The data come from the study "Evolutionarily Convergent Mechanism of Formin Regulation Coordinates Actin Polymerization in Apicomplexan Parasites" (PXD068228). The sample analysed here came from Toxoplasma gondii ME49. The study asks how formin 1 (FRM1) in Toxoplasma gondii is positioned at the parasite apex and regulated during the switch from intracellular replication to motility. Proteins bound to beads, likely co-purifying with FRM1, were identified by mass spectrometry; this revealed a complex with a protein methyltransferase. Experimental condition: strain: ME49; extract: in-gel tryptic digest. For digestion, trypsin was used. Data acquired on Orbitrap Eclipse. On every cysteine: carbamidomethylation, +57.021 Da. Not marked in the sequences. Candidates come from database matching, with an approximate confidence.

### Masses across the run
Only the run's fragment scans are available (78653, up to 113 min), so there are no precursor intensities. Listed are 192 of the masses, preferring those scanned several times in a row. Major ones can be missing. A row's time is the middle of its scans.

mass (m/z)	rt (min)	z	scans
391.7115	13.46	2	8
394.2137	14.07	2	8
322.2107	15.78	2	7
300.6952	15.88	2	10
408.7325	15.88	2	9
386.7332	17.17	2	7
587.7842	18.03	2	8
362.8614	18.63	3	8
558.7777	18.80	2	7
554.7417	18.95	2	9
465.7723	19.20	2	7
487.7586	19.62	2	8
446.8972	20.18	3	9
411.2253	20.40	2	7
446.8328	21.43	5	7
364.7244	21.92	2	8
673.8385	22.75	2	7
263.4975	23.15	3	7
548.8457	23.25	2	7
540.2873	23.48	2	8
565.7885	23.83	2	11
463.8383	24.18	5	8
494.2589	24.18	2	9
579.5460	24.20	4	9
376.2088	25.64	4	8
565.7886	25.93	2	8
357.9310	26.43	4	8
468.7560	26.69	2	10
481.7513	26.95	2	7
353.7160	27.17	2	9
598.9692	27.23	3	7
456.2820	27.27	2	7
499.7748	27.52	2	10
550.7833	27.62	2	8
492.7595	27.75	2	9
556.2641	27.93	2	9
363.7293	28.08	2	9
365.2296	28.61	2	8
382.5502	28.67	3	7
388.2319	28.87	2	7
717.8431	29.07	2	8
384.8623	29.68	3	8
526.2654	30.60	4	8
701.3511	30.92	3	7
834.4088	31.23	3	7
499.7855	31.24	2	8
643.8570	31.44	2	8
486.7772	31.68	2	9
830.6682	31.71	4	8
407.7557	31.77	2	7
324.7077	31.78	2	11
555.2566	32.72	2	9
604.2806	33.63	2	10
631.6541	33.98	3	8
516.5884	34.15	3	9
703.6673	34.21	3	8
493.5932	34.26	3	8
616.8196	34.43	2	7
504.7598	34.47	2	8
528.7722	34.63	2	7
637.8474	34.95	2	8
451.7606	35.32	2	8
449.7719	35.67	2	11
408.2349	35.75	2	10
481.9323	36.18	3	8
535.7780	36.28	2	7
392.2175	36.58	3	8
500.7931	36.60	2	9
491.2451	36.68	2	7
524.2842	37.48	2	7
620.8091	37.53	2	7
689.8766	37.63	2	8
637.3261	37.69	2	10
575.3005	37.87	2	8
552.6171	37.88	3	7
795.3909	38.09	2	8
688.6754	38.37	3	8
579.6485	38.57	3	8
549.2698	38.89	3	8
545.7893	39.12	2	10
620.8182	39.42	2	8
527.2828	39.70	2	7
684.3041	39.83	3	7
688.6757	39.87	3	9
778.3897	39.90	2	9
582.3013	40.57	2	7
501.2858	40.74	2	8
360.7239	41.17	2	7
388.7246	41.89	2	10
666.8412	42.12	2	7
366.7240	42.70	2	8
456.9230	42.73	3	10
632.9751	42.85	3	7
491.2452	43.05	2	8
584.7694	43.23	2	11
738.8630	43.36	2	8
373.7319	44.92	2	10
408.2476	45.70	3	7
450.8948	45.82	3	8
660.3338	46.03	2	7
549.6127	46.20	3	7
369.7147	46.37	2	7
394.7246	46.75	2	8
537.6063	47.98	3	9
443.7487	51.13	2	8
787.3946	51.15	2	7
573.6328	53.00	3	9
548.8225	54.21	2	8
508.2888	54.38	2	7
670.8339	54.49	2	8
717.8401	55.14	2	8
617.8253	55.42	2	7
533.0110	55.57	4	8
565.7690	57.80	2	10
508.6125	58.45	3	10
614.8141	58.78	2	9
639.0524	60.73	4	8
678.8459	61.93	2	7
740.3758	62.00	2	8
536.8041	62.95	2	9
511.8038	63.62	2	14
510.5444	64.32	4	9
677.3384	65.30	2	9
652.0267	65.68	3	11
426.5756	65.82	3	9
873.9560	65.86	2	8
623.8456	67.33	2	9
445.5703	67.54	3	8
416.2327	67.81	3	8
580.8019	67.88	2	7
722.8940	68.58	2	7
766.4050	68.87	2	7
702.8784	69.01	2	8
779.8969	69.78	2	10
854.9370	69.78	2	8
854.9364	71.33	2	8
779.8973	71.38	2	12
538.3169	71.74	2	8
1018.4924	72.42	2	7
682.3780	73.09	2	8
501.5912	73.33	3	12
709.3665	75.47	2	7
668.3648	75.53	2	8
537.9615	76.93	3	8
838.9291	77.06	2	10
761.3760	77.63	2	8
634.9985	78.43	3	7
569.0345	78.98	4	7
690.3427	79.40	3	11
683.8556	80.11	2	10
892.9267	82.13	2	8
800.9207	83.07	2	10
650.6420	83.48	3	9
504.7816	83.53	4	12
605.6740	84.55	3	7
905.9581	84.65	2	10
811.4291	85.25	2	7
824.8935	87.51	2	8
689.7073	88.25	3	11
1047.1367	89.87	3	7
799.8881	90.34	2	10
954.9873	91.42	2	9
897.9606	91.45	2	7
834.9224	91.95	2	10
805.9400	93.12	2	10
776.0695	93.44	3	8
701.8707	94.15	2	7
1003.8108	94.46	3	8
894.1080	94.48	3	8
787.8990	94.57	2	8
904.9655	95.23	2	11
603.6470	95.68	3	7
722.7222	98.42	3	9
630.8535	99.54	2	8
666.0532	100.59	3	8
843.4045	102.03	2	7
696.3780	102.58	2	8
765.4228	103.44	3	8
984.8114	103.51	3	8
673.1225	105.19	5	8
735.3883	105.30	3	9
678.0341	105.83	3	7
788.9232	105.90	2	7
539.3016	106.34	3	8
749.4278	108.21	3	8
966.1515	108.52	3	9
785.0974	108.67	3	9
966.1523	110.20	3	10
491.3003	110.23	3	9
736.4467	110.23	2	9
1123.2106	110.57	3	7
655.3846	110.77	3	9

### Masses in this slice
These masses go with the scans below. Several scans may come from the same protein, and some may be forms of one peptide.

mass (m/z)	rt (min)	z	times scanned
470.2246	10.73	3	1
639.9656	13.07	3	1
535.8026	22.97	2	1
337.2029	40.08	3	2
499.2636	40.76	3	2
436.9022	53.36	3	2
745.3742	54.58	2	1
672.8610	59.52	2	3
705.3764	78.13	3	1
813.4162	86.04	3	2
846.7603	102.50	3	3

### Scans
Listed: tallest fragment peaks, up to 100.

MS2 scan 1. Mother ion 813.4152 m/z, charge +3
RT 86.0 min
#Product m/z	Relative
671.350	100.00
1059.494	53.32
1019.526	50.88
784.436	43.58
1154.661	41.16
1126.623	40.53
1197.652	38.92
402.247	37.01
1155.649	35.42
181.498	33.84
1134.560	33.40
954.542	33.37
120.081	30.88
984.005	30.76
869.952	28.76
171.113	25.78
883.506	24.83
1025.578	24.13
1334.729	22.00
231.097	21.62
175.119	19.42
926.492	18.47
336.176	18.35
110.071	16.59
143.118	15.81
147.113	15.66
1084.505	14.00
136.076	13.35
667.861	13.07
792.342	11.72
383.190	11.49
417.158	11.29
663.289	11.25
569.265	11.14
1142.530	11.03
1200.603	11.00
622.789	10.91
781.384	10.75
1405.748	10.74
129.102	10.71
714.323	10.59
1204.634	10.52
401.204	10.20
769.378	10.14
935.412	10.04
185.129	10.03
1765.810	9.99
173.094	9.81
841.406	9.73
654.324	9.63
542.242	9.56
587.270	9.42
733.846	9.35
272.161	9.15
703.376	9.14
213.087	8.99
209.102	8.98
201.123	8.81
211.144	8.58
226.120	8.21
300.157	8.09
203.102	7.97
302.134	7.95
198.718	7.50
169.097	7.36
Match: VATEADLFADAHATAAVLPGDGGIR [0.99]
Protein: Apicoplast Toc75 (A0A0N9E2H0)
Assignments: 175.119 [y1 +R] | 402.247 [y4 +GGI] | 671.350 [y7 +PGD] | 336.176 [y7(2+)] | 784.436 [y8 +L] | 883.506 [y9 +V] | 954.542 [y10 +A] | 1025.578 [y11 +A] | 1126.623 [y12 +T] | 1197.652 [y13 +A] | 1334.729 [y14 +H] | 667.861 [y14(2+)] | 1405.748 [y15 +A] | 703.376 [y15(2+)] | 869.952 [y18(2+) +FAD] | 926.492 [y19(2+) +L] | 984.005 [y20(2+) +D] | 1019.526 [y21(2+) +A] | 1134.560 [y23(2+) +TE] | 171.113 [b2 +VA] | 272.161 [b3 +T] | 401.204 [b4 +E] | 587.270 [b6 +AD] | 654.324 [y7-NH3] | 383.190 [b4-H2O] | 569.265 [b6-H2O] | 733.846 [b15-H2O(2+)] | 769.378 [b16-H2O(2+)] | 143.118 [a2] | 173.094 [int AT] | 203.102 [int TE-CO] | 209.102 [int AH] | 211.144 [int LP] | 213.087 [int TE-H2O] | 231.097 [int TE] | 300.157 [int ADL] | 302.134 [int ATE] | 110.071 [imm H] | 120.081 [imm F]

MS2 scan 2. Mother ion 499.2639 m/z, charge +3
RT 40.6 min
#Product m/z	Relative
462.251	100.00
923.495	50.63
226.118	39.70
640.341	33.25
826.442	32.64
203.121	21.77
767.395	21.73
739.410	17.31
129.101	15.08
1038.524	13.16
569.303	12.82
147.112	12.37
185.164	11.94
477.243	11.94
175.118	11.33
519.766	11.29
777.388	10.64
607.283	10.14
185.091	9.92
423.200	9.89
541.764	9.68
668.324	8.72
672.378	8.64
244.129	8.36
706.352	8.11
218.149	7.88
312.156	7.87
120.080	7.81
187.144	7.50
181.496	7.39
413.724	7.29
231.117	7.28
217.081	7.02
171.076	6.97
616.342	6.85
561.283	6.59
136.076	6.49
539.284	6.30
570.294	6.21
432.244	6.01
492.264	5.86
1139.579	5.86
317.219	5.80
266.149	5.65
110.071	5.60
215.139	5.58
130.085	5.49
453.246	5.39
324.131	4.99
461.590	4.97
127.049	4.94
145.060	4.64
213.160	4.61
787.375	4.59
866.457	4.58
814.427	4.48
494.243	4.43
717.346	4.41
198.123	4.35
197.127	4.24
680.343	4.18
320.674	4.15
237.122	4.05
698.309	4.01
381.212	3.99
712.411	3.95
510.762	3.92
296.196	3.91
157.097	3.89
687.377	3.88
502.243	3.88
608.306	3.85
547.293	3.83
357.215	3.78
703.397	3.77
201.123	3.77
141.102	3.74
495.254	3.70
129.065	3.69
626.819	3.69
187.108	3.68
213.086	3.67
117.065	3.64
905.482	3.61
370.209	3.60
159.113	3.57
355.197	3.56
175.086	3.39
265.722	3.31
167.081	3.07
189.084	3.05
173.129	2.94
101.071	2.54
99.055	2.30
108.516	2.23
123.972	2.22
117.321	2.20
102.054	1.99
Match: GSVLTDPSVAHDVAK [0.99]
Protein: Apicoplast Toc75 (A0A0N9E2H0)
Assignments: 147.112 [y1 +K] | 218.149 [y2 +A] | 317.219 [y3 +V] | 159.113 [y3(2+)] | 432.244 [y4 +D] | 569.303 [y5 +H] | 640.341 [y6 +A] | 320.674 [y6(2+)] | 739.410 [y7 +V] | 370.209 [y7(2+)] | 826.442 [y8 +S] | 413.724 [y8(2+)] | 923.495 [y9 +P] | 462.251 [y9(2+)] | 1038.524 [y10 +D] | 519.766 [y10(2+)] | 1139.579 [y11 +T] | 570.294 [y11(2+)] | 145.060 [b2 +GS] | 244.129 [b3 +V] | 357.215 [b4 +L] | 129.101 [y1-H2O] | 130.085 [y1-NH3] | 201.123 [y2-NH3] | 905.482 [y9-H2O] | 453.246 [y9-H2O(2+)] | 510.762 [y10-H2O(2+)] | 561.283 [y11-H2O(2+)] | 127.049 [b2-H2O] | 226.118 [b3-H2O] | 117.065 [a2] | 157.097 [int PS-CO] | 167.081 [int PS-H2O] | 185.091 [int PS] | 185.164 [int VL-CO] | 187.108 [int SV] | 187.144 [int LT-CO] | 197.127 [int LT-H2O] | 213.086 [int DP] | 213.160 [int VL] | 215.139 [int LT] | 217.081 [int TD] | 324.131 [int AHD] | 355.197 [int PSVA] | 423.200 [int VAHD] | 607.283 [int PSVAHD] | 110.071 [imm H]
Apparently also in the isolation window: MVVESAFSK, 2+, precursor 499.25. Ions: 231.117 [b2] | 381.212 [y3] | 539.284 [y5] | 668.324 [y6] | 767.395 [y7] | 866.457 [y8]

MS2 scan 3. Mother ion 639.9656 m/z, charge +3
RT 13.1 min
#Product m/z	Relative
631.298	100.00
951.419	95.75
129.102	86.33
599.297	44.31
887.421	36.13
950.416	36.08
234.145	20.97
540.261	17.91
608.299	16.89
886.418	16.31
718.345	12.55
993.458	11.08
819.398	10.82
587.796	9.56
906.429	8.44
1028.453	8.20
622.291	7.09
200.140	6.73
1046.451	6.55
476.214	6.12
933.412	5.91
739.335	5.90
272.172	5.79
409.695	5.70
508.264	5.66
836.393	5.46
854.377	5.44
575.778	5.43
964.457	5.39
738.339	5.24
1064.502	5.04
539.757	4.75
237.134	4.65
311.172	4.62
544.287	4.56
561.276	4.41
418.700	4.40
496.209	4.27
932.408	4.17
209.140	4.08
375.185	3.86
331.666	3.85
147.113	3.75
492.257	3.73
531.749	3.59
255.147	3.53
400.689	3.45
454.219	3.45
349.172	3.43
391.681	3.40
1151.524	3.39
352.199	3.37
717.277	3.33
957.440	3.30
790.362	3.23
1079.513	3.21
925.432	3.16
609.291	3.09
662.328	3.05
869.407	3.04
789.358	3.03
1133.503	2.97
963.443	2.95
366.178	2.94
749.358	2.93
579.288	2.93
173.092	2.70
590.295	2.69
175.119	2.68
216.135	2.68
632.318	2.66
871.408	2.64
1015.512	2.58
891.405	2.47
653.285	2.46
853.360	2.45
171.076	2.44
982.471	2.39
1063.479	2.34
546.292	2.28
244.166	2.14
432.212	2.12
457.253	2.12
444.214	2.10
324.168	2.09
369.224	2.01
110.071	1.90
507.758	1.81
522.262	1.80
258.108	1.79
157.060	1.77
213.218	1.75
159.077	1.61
Match: HVSPASTSSASSTSSSNAPR [0.99]
Protein: Apicoplast Toc75 (A0A0N9E2H0)
Assignments: 175.119 [y1 +R] | 272.172 [y2 +P] | 457.253 [y4 +NA] | 544.287 [y5 +S] | 718.345 [y7 +SS] | 819.398 [y8 +T] | 906.429 [y9 +S] | 993.458 [y10 +S] | 1064.502 [y11 +A] | 1151.524 [y12 +S] | 237.134 [b2 +HV] | 324.168 [b3 +S] | 492.257 [b5 +PA] | 579.288 [b6 +S] | 925.432 [b10] | 255.147 [y2-NH3] | 1133.503 [y12-H2O] | 789.358 [y17-NH3(2+)] | 561.276 [b6-H2O] | 662.328 [b7-H2O] | 331.666 [b7-H2O(2+)] | 749.358 [b8-H2O] | 375.185 [b8-H2O(2+)] | 836.393 [b9-H2O] | 418.700 [b9-H2O(2+)] | 454.219 [b10-H2O(2+)] | 209.140 [a2] | 110.071 [imm H]

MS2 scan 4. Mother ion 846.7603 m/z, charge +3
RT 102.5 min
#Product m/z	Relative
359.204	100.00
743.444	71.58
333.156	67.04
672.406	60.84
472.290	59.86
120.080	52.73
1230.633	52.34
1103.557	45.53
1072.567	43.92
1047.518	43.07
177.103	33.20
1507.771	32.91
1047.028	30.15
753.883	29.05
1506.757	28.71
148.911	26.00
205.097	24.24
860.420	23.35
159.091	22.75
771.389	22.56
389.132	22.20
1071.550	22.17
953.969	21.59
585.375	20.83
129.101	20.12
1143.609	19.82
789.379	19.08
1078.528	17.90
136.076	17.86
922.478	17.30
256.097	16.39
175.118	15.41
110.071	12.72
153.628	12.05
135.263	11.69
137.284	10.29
Match: FAPTTTTTSVAMVSADDVASLLPSR [0.90]
Protein: Apicoplast Toc75 (A0A0N9E2H0)
Assignments: 175.118 [y1 +R] | 359.204 [y3 +PS] | 472.290 [y4 +L] | 585.375 [y5 +L] | 672.406 [y6 +S] | 743.444 [y7 +A] | 1072.567 [y10 +DDV] | 1143.609 [y11 +A] | 1230.633 [y12 +S] | 1103.557 [y22-NH3(2+)] | 389.132 [int SADD] | 120.080 [imm F]

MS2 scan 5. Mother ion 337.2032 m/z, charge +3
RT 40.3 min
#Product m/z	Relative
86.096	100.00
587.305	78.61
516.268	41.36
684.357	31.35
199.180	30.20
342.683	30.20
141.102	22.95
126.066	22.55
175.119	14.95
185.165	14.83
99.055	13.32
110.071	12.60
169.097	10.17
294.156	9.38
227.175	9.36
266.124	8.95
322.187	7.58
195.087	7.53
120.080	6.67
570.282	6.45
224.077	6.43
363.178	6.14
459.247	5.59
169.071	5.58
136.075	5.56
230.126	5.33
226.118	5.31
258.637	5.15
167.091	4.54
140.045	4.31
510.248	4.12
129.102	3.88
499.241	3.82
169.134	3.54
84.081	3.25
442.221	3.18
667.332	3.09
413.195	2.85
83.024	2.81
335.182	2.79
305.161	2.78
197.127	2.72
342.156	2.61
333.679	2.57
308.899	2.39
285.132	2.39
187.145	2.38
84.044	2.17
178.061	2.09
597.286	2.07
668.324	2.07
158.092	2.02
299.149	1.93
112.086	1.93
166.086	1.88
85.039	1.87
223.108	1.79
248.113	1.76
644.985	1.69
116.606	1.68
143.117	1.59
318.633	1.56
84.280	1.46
Match: LLVPAGHFR [0.99]
Protein: Apicoplast Toc75 (A0A0N9E2H0)
Assignments: 175.119 [y1 +R] | 322.187 [y2 +F] | 459.247 [y3 +H] | 230.126 [y3(2+)] | 516.268 [y4 +G] | 258.637 [y4(2+)] | 587.305 [y5 +A] | 294.156 [y5(2+)] | 684.357 [y6 +P] | 342.683 [y6(2+)] | 227.175 [b2 +LL] | 158.092 [y1-NH3] | 305.161 [y2-NH3] | 442.221 [y3-NH3] | 499.241 [y4-NH3] | 570.282 [y5-NH3] | 667.332 [y6-NH3] | 199.180 [a2] | 141.102 [int PA-CO] | 167.091 [int GH-CO] | 169.097 [int PA] | 169.134 [int VP-CO] | 195.087 [int GH] | 197.127 [int VP] | 226.118 [int PAG] | 266.124 [int AGH] | 285.132 [int HF] | 342.156 [int GHF] | 363.178 [int PAGH] | 413.195 [int AGHF] | 510.248 [int PAGHF] | 86.096 [imm L/I] | 110.071 [imm H] | 112.086 [imm R-NH3] | 120.080 [imm F]

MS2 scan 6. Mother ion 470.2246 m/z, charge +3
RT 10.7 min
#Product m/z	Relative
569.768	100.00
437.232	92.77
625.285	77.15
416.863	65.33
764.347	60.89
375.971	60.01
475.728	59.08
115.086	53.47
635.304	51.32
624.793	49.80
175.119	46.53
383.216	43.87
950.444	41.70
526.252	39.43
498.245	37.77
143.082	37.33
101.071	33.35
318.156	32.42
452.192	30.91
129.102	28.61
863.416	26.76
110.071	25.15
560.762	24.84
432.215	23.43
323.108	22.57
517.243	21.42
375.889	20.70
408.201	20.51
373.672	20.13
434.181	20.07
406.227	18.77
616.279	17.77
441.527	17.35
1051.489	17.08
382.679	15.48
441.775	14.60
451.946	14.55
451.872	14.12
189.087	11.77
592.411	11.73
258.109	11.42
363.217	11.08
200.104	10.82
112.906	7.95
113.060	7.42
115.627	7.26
Match: AAQSTSVEHDAHR [0.99]
Protein: Apicoplast Toc75 (A0A0N9E2H0)
Assignments: 175.119 [y1 +R] | 383.216 [y3 +AH] | 498.245 [y4 +D] | 635.304 [y5 +H] | 318.156 [y5(2+)] | 764.347 [y6 +E] | 382.679 [y6(2+)] | 863.416 [y7 +V] | 432.215 [y7(2+)] | 950.444 [y8 +S] | 475.728 [y8(2+)] | 1051.489 [y9 +T] | 526.252 [y9(2+)] | 569.768 [y10(2+) +S] | 143.082 [b2 +AA] | 373.672 [y6-H2O(2+)] | 517.243 [y9-H2O(2+)] | 560.762 [y10-H2O(2+)] | 624.793 [y11-H2O(2+)] | 625.285 [y11-NH3(2+)] | 115.086 [a2] | 189.087 [int ST] | 200.104 [int AQ] | 101.071 [imm Q] | 110.071 [imm H]

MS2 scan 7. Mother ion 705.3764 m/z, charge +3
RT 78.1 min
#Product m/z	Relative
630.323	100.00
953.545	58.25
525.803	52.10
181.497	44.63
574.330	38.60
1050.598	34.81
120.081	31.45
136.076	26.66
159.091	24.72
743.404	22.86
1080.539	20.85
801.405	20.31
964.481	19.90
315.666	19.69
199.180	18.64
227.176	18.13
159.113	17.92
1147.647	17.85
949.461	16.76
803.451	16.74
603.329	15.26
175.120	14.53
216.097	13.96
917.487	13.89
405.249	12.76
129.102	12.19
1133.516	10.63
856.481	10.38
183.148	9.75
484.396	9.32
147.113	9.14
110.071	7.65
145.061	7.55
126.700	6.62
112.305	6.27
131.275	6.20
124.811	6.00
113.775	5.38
Match: LLASASSSYSPPPLLPSSPSR [0.90]
Protein: Apicoplast Toc75 (A0A0N9E2H0)
Assignments: 175.120 [y1 +R] | 630.323 [y6] | 315.666 [y6(2+)] | 743.404 [y7 +L] | 953.545 [y9 +PL] | 1050.598 [y10 +P] | 525.803 [y10(2+)] | 1147.647 [y11 +P] | 574.330 [y11(2+)] | 227.176 [b2 +LL] | 949.461 [b10-H2O] | 199.180 [a2] | 405.249 [int PPPL] | 136.076 [imm Y]

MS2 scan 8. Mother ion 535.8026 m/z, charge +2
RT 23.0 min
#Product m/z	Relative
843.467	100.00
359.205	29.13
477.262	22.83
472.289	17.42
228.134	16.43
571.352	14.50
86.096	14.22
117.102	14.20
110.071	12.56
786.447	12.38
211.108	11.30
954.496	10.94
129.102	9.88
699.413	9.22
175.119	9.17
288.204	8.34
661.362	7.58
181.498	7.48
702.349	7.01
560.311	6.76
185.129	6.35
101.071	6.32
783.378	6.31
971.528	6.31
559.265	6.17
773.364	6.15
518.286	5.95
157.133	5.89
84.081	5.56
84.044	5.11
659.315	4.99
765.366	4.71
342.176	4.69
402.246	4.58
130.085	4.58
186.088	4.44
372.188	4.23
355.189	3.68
Match: VQGSQVLPSR [0.99]
Protein: Apicoplast Toc75 (A0A0N9E2H0)
Assignments: 175.119 [y1 +R] | 359.205 [y3 +PS] | 472.289 [y4 +L] | 571.352 [y5 +V] | 699.413 [y6 +Q] | 786.447 [y7 +S] | 843.467 [y8 +G] | 971.528 [y9 +Q] | 228.134 [b2 +VQ] | 372.188 [b4 +GS] | 342.176 [y3-NH3] | 954.496 [y9-NH3] | 477.262 [y9-H2O(2+)] | 211.108 [b2-NH3] | 186.088 [int QG] | 84.044 [imm Q-NH3] | 86.096 [imm L/I] | 101.071 [imm Q]
Apparently also in the isolation window: M[+15.9949]RPGTVDATTGTGLGR, 3+, precursor 535.94. Ions: 402.246 [y4] | 559.265 [b5] | 661.362 [y7] | 773.364 [b7]

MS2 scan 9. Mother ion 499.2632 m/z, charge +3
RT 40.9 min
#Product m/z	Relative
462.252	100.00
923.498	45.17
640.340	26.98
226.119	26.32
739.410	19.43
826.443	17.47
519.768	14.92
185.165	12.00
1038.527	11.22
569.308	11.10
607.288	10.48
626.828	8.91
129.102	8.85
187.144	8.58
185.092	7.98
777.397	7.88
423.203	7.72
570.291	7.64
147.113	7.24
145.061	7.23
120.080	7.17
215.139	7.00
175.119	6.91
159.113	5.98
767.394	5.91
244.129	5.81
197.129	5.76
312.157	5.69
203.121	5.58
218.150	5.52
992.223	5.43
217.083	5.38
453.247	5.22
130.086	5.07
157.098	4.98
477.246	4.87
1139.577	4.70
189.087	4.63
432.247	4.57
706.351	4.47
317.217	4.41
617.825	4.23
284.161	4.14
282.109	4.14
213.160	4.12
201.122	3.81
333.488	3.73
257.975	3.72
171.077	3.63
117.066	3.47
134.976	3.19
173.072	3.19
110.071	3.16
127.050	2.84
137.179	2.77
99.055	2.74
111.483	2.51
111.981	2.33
The same precursor as scan 2 and at about the same time. The peaks in common include scan 2's y7, y8, y9, y9(2+), y10, y10(2+), y11 and y11(2+).
Match: GSVLTDPSVAHDVAK [0.99]
Protein: Apicoplast Toc75 (A0A0N9E2H0)
Assignments: 147.113 [y1 +K] | 218.150 [y2 +A] | 317.217 [y3 +V] | 159.113 [y3(2+)] | 432.247 [y4 +D] | 569.308 [y5 +H] | 640.340 [y6 +A] | 739.410 [y7 +V] | 826.443 [y8 +S] | 923.498 [y9 +P] | 462.252 [y9(2+)] | 1038.527 [y10 +D] | 519.768 [y10(2+)] | 1139.577 [y11 +T] | 570.291 [y11(2+)] | 626.828 [y12(2+) +L] | 145.061 [b2 +GS] | 244.129 [b3 +V] | 129.102 [y1-H2O] | 130.086 [y1-NH3] | 201.122 [y2-NH3] | 312.157 [y6-NH3(2+)] | 453.247 [y9-H2O(2+)] | 617.825 [y12-H2O(2+)] | 127.050 [b2-H2O] | 226.119 [b3-H2O] | 117.066 [a2] | 157.098 [int PS-CO] | 185.092 [int PS] | 185.165 [int VL-CO] | 187.144 [int LT-CO] | 189.087 [int TD-CO] | 197.129 [int LT-H2O] | 213.160 [int VL] | 215.139 [int LT] | 217.083 [int TD] | 284.161 [int PSV] | 423.203 [int VAHD] | 607.288 [int PSVAHD] | 110.071 [imm H]

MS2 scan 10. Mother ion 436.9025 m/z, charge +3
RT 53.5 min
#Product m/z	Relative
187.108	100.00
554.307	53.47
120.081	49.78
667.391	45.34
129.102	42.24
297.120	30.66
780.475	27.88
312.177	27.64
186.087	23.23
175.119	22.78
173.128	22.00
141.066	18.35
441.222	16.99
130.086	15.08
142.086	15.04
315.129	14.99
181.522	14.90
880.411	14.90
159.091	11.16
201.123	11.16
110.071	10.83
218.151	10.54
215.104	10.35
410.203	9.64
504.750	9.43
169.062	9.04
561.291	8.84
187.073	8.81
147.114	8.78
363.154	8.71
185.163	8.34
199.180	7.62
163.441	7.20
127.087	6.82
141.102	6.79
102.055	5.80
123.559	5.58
Match: DVEGQLLLEHR [0.99]
Protein: Apicoplast Toc75 (A0A0N9E2H0)
Assignments: 175.119 [y1 +R] | 312.177 [y2 +H] | 441.222 [y3 +E] | 554.307 [y4 +L] | 667.391 [y5 +L] | 780.475 [y6 +L] | 215.104 [b2 +DV] | 187.108 [a2] | 169.062 [int EG-H2O] | 186.087 [int GQ] | 187.073 [int EG] | 297.120 [int EGQ-H2O] | 315.129 [int EGQ] | 102.055 [imm E] | 110.071 [imm H]

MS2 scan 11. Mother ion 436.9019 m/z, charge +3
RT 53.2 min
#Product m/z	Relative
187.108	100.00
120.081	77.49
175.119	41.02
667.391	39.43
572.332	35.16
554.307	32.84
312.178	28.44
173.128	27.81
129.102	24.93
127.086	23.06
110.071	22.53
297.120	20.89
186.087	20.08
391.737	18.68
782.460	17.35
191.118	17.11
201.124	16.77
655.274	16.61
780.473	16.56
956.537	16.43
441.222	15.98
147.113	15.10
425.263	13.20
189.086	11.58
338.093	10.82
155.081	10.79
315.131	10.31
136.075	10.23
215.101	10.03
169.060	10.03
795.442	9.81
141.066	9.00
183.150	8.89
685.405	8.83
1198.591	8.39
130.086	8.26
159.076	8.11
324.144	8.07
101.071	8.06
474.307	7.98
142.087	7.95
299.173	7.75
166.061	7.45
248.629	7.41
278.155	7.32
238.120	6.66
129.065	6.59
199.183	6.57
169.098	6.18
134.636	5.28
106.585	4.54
The same precursor as scan 10 and at about the same time. Shared peaks include that scan's b2, y1, y2, y3, y4, y5 and y6.
Match: DVEGQLLLEHR [0.99]
Protein: Apicoplast Toc75 (A0A0N9E2H0)
Assignments: 175.119 [y1 +R] | 312.178 [y2 +H] | 441.222 [y3 +E] | 554.307 [y4 +L] | 667.391 [y5 +L] | 780.473 [y6 +L] | 215.101 [b2 +DV] | 187.108 [a2] | 297.120 [int EGQ-H2O] | 299.173 [int GQL] | 315.131 [int EGQ] | 101.071 [imm Q] | 110.071 [imm H]

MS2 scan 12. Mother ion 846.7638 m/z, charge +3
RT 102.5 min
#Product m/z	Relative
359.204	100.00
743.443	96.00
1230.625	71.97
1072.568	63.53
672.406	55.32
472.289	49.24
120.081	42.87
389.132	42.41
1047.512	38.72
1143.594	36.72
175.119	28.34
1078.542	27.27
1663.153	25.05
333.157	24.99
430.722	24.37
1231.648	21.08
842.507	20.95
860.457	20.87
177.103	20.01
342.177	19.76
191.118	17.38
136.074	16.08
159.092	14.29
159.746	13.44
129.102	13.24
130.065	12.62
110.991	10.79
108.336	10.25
Same precursor as scan 4 and at about the same time. Shared peaks include that scan's y1, y3, y4, y6, y7, y10, y11 and y12.
Match: FAPTTTTTSVAMVSADDVASLLPSR [0.90]
Protein: Apicoplast Toc75 (A0A0N9E2H0)
Assignments: 175.119 [y1 +R] | 359.204 [y3 +PS] | 472.289 [y4 +L] | 672.406 [y6 +SL] | 743.443 [y7 +A] | 842.507 [y8 +V] | 1072.568 [y10 +DD] | 1143.594 [y11 +A] | 1230.625 [y12 +S] | 1078.542 [b11] | 342.177 [y3-NH3] | 191.118 [a2] | 389.132 [int SADD] | 120.081 [imm F]

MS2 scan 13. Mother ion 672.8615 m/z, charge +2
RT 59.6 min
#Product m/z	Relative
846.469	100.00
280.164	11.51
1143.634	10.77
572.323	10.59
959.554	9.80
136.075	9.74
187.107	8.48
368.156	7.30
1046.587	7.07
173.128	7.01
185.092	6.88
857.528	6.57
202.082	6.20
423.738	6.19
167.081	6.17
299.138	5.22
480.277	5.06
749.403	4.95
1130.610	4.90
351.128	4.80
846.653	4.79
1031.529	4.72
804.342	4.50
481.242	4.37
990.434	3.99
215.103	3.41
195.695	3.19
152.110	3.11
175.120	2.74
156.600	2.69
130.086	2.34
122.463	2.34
Match: SNPSLPSSSLLSR [0.99]
Protein: Apicoplast Toc75 (A0A0N9E2H0)
Assignments: 175.120 [y1 +R] | 846.469 [y8] | 423.738 [y8(2+)] | 959.554 [y9 +L] | 480.277 [y9(2+)] | 1046.587 [y10 +S] | 1143.634 [y11 +P] | 572.323 [y11(2+)] | 202.082 [b2 +SN] | 299.138 [b3 +P] | 368.156 [b4-H2O] | 481.242 [b5-H2O] | 167.081 [int PS-H2O] | 185.092 [int PS]

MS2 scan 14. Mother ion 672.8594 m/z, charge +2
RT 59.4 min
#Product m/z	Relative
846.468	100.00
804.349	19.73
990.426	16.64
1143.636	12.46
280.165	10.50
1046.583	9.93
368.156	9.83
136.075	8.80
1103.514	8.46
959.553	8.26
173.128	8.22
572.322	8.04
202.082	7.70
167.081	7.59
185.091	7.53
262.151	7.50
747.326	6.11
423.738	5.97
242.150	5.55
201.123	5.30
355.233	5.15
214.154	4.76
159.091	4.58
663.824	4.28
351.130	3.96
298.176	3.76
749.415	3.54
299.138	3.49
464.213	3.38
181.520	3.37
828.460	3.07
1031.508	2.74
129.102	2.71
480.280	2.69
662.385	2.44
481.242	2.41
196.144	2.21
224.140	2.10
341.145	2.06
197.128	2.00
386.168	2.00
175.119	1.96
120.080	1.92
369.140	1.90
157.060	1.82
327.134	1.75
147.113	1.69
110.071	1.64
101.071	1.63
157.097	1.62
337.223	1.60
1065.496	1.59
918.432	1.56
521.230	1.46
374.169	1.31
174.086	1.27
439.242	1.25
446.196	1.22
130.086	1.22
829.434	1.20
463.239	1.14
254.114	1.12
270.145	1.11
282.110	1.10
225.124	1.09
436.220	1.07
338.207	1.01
The same precursor as scan 13 and at about the same time. The peaks in common include that scan's y1, y8, y8(2+), y9, y9(2+), y10, y11 and y11(2+).
Match: SNPSLPSSSLLSR [0.99]
Protein: Apicoplast Toc75 (A0A0N9E2H0)
Assignments: 175.119 [y1 +R] | 262.151 [y2 +S] | 662.385 [y6] | 749.415 [y7 +S] | 846.468 [y8 +P] | 423.738 [y8(2+)] | 959.553 [y9 +L] | 480.280 [y9(2+)] | 1046.583 [y10 +S] | 1143.636 [y11 +P] | 572.322 [y11(2+)] | 202.082 [b2 +SN] | 299.138 [b3 +P] | 386.168 [b4 +S] | 828.460 [y8-H2O] | 829.434 [y8-NH3] | 282.110 [b3-NH3] | 368.156 [b4-H2O] | 369.140 [b4-NH3] | 481.242 [b5-H2O] | 174.086 [a2] | 157.097 [int PS-CO] | 167.081 [int PS-H2O] | 173.128 [int SL-CO] | 185.091 [int PS] | 201.123 [int SL] | 280.165 [int PSL-H2O] | 298.176 [int PSL]

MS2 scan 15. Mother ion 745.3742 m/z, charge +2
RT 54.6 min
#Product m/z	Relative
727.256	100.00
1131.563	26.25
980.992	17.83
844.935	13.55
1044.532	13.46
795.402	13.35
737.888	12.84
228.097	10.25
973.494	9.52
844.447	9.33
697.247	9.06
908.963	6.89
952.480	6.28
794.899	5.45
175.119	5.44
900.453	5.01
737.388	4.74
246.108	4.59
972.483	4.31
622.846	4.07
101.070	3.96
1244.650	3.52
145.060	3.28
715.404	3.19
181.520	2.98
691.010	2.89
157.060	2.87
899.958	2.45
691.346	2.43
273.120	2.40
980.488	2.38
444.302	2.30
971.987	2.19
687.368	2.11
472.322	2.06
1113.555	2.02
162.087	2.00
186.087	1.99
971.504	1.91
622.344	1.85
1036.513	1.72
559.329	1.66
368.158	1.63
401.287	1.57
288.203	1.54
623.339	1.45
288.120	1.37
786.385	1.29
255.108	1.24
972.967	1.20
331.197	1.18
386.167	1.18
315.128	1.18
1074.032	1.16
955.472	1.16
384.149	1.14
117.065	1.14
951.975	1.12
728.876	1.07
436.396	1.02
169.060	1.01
Match: SSALSAEENEALIR [0.90]
Protein: Apicoplast Toc75 (A0A0N9E2H0)
Assignments: 175.119 [y1 +R] | 288.203 [y2 +I] | 401.287 [y3 +L] | 472.322 [y4 +A] | 715.404 [y6 +NE] | 844.447 [y7 +E] | 973.494 [y8 +E] | 1044.532 [y9 +A] | 1131.563 [y10 +S] | 1244.650 [y11 +L] | 246.108 [b3 +SSA] | 1113.555 [y10-H2O] | 157.060 [b2-H2O] | 228.097 [b3-H2O] | 288.120 [int SAE] | 315.128 [int NEA]

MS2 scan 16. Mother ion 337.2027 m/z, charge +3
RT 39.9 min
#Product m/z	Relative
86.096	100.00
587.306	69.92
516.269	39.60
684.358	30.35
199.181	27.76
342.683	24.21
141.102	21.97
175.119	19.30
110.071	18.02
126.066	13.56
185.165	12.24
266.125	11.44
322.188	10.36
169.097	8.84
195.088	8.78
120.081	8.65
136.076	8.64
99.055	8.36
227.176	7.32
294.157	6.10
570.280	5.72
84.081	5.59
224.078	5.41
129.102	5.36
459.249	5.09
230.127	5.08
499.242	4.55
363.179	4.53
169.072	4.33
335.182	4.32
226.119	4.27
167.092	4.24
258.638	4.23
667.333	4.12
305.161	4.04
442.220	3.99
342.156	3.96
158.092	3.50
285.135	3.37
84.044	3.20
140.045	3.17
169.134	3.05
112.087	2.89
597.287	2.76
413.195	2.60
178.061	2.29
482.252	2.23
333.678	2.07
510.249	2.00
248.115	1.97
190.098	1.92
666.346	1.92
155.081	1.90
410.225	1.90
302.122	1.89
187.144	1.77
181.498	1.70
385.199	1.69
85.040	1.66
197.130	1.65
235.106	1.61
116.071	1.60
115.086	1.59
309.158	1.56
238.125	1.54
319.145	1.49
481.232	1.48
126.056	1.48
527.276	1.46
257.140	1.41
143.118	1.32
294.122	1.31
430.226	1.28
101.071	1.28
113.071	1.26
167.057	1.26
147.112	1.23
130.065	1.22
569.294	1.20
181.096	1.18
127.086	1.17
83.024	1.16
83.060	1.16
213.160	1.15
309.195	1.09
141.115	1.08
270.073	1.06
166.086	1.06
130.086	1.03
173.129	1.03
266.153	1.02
The same precursor as scan 5 and at about the same time. The peaks in common include that scan's y3, y3(2+), y4, y4(2+), y5, y5(2+), y6 and y6(2+).
Match: LLVPAGHFR [0.99]
Protein: Apicoplast Toc75 (A0A0N9E2H0)
Assignments: 175.119 [y1 +R] | 322.188 [y2 +F] | 459.249 [y3 +H] | 230.127 [y3(2+)] | 516.269 [y4 +G] | 258.638 [y4(2+)] | 587.306 [y5 +A] | 294.157 [y5(2+)] | 684.358 [y6 +P] | 342.683 [y6(2+)] | 227.176 [b2 +LL] | 158.092 [y1-NH3] | 305.161 [y2-NH3] | 442.220 [y3-NH3] | 499.242 [y4-NH3] | 570.280 [y5-NH3] | 667.333 [y6-NH3] | 199.181 [a2] | 141.102 [int PA-CO] | 167.092 [int GH-CO] | 169.097 [int PA] | 169.134 [int VP-CO] | 185.165 [int LV-CO] | 195.088 [int GH] | 197.130 [int VP] | 213.160 [int LV] | 226.119 [int PAG] | 257.140 [int HF-CO] | 266.125 [int AGH] | 285.135 [int HF] | 342.156 [int GHF] | 363.179 [int PAGH] | 413.195 [int AGHF] | 510.249 [int PAGHF] | 86.096 [imm L/I] | 110.071 [imm H] | 112.087 [imm R-NH3] | 120.081 [imm F]

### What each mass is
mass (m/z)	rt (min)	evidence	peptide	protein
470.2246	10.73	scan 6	AAQSTSVEHDAHR	Apicoplast Toc75 (A0A0N9E2H0)
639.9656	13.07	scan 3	HVSPASTSSASSTSSSNAPR	Apicoplast Toc75 (A0A0N9E2H0)
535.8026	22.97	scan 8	VQGSQVLPSR	Apicoplast Toc75 (A0A0N9E2H0)
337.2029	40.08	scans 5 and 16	LLVPAGHFR	Apicoplast Toc75 (A0A0N9E2H0)
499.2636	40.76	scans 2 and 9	GSVLTDPSVAHDVAK	Apicoplast Toc75 (A0A0N9E2H0)
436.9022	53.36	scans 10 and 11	DVEGQLLLEHR	Apicoplast Toc75 (A0A0N9E2H0)
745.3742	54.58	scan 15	SSALSAEENEALIR	Apicoplast Toc75 (A0A0N9E2H0)
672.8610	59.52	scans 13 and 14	SNPSLPSSSLLSR	Apicoplast Toc75 (A0A0N9E2H0)
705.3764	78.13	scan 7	LLASASSSYSPPPLLPSSPSR	Apicoplast Toc75 (A0A0N9E2H0)
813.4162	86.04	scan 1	VATEADLFADAHATAAVLPGDGGIR	Apicoplast Toc75 (A0A0N9E2H0)
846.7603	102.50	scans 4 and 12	FAPTTTTTSVAMVSADDVASLLPSR	Apicoplast Toc75 (A0A0N9E2H0)

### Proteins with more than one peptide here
- Scans 1, 2, 3, 4, 5, 6, 7, 8, 9, 10, 11, 12, 13, 14, 15 and 16: 11 peptides of Apicoplast Toc75 (A0A0N9E2H0). These scans cover residues 198-207, 220-239, 258-271, 370-382, 420-444, 469-479, 544-577, 610-618, 713-737 and 740-754 of its 1425 residues.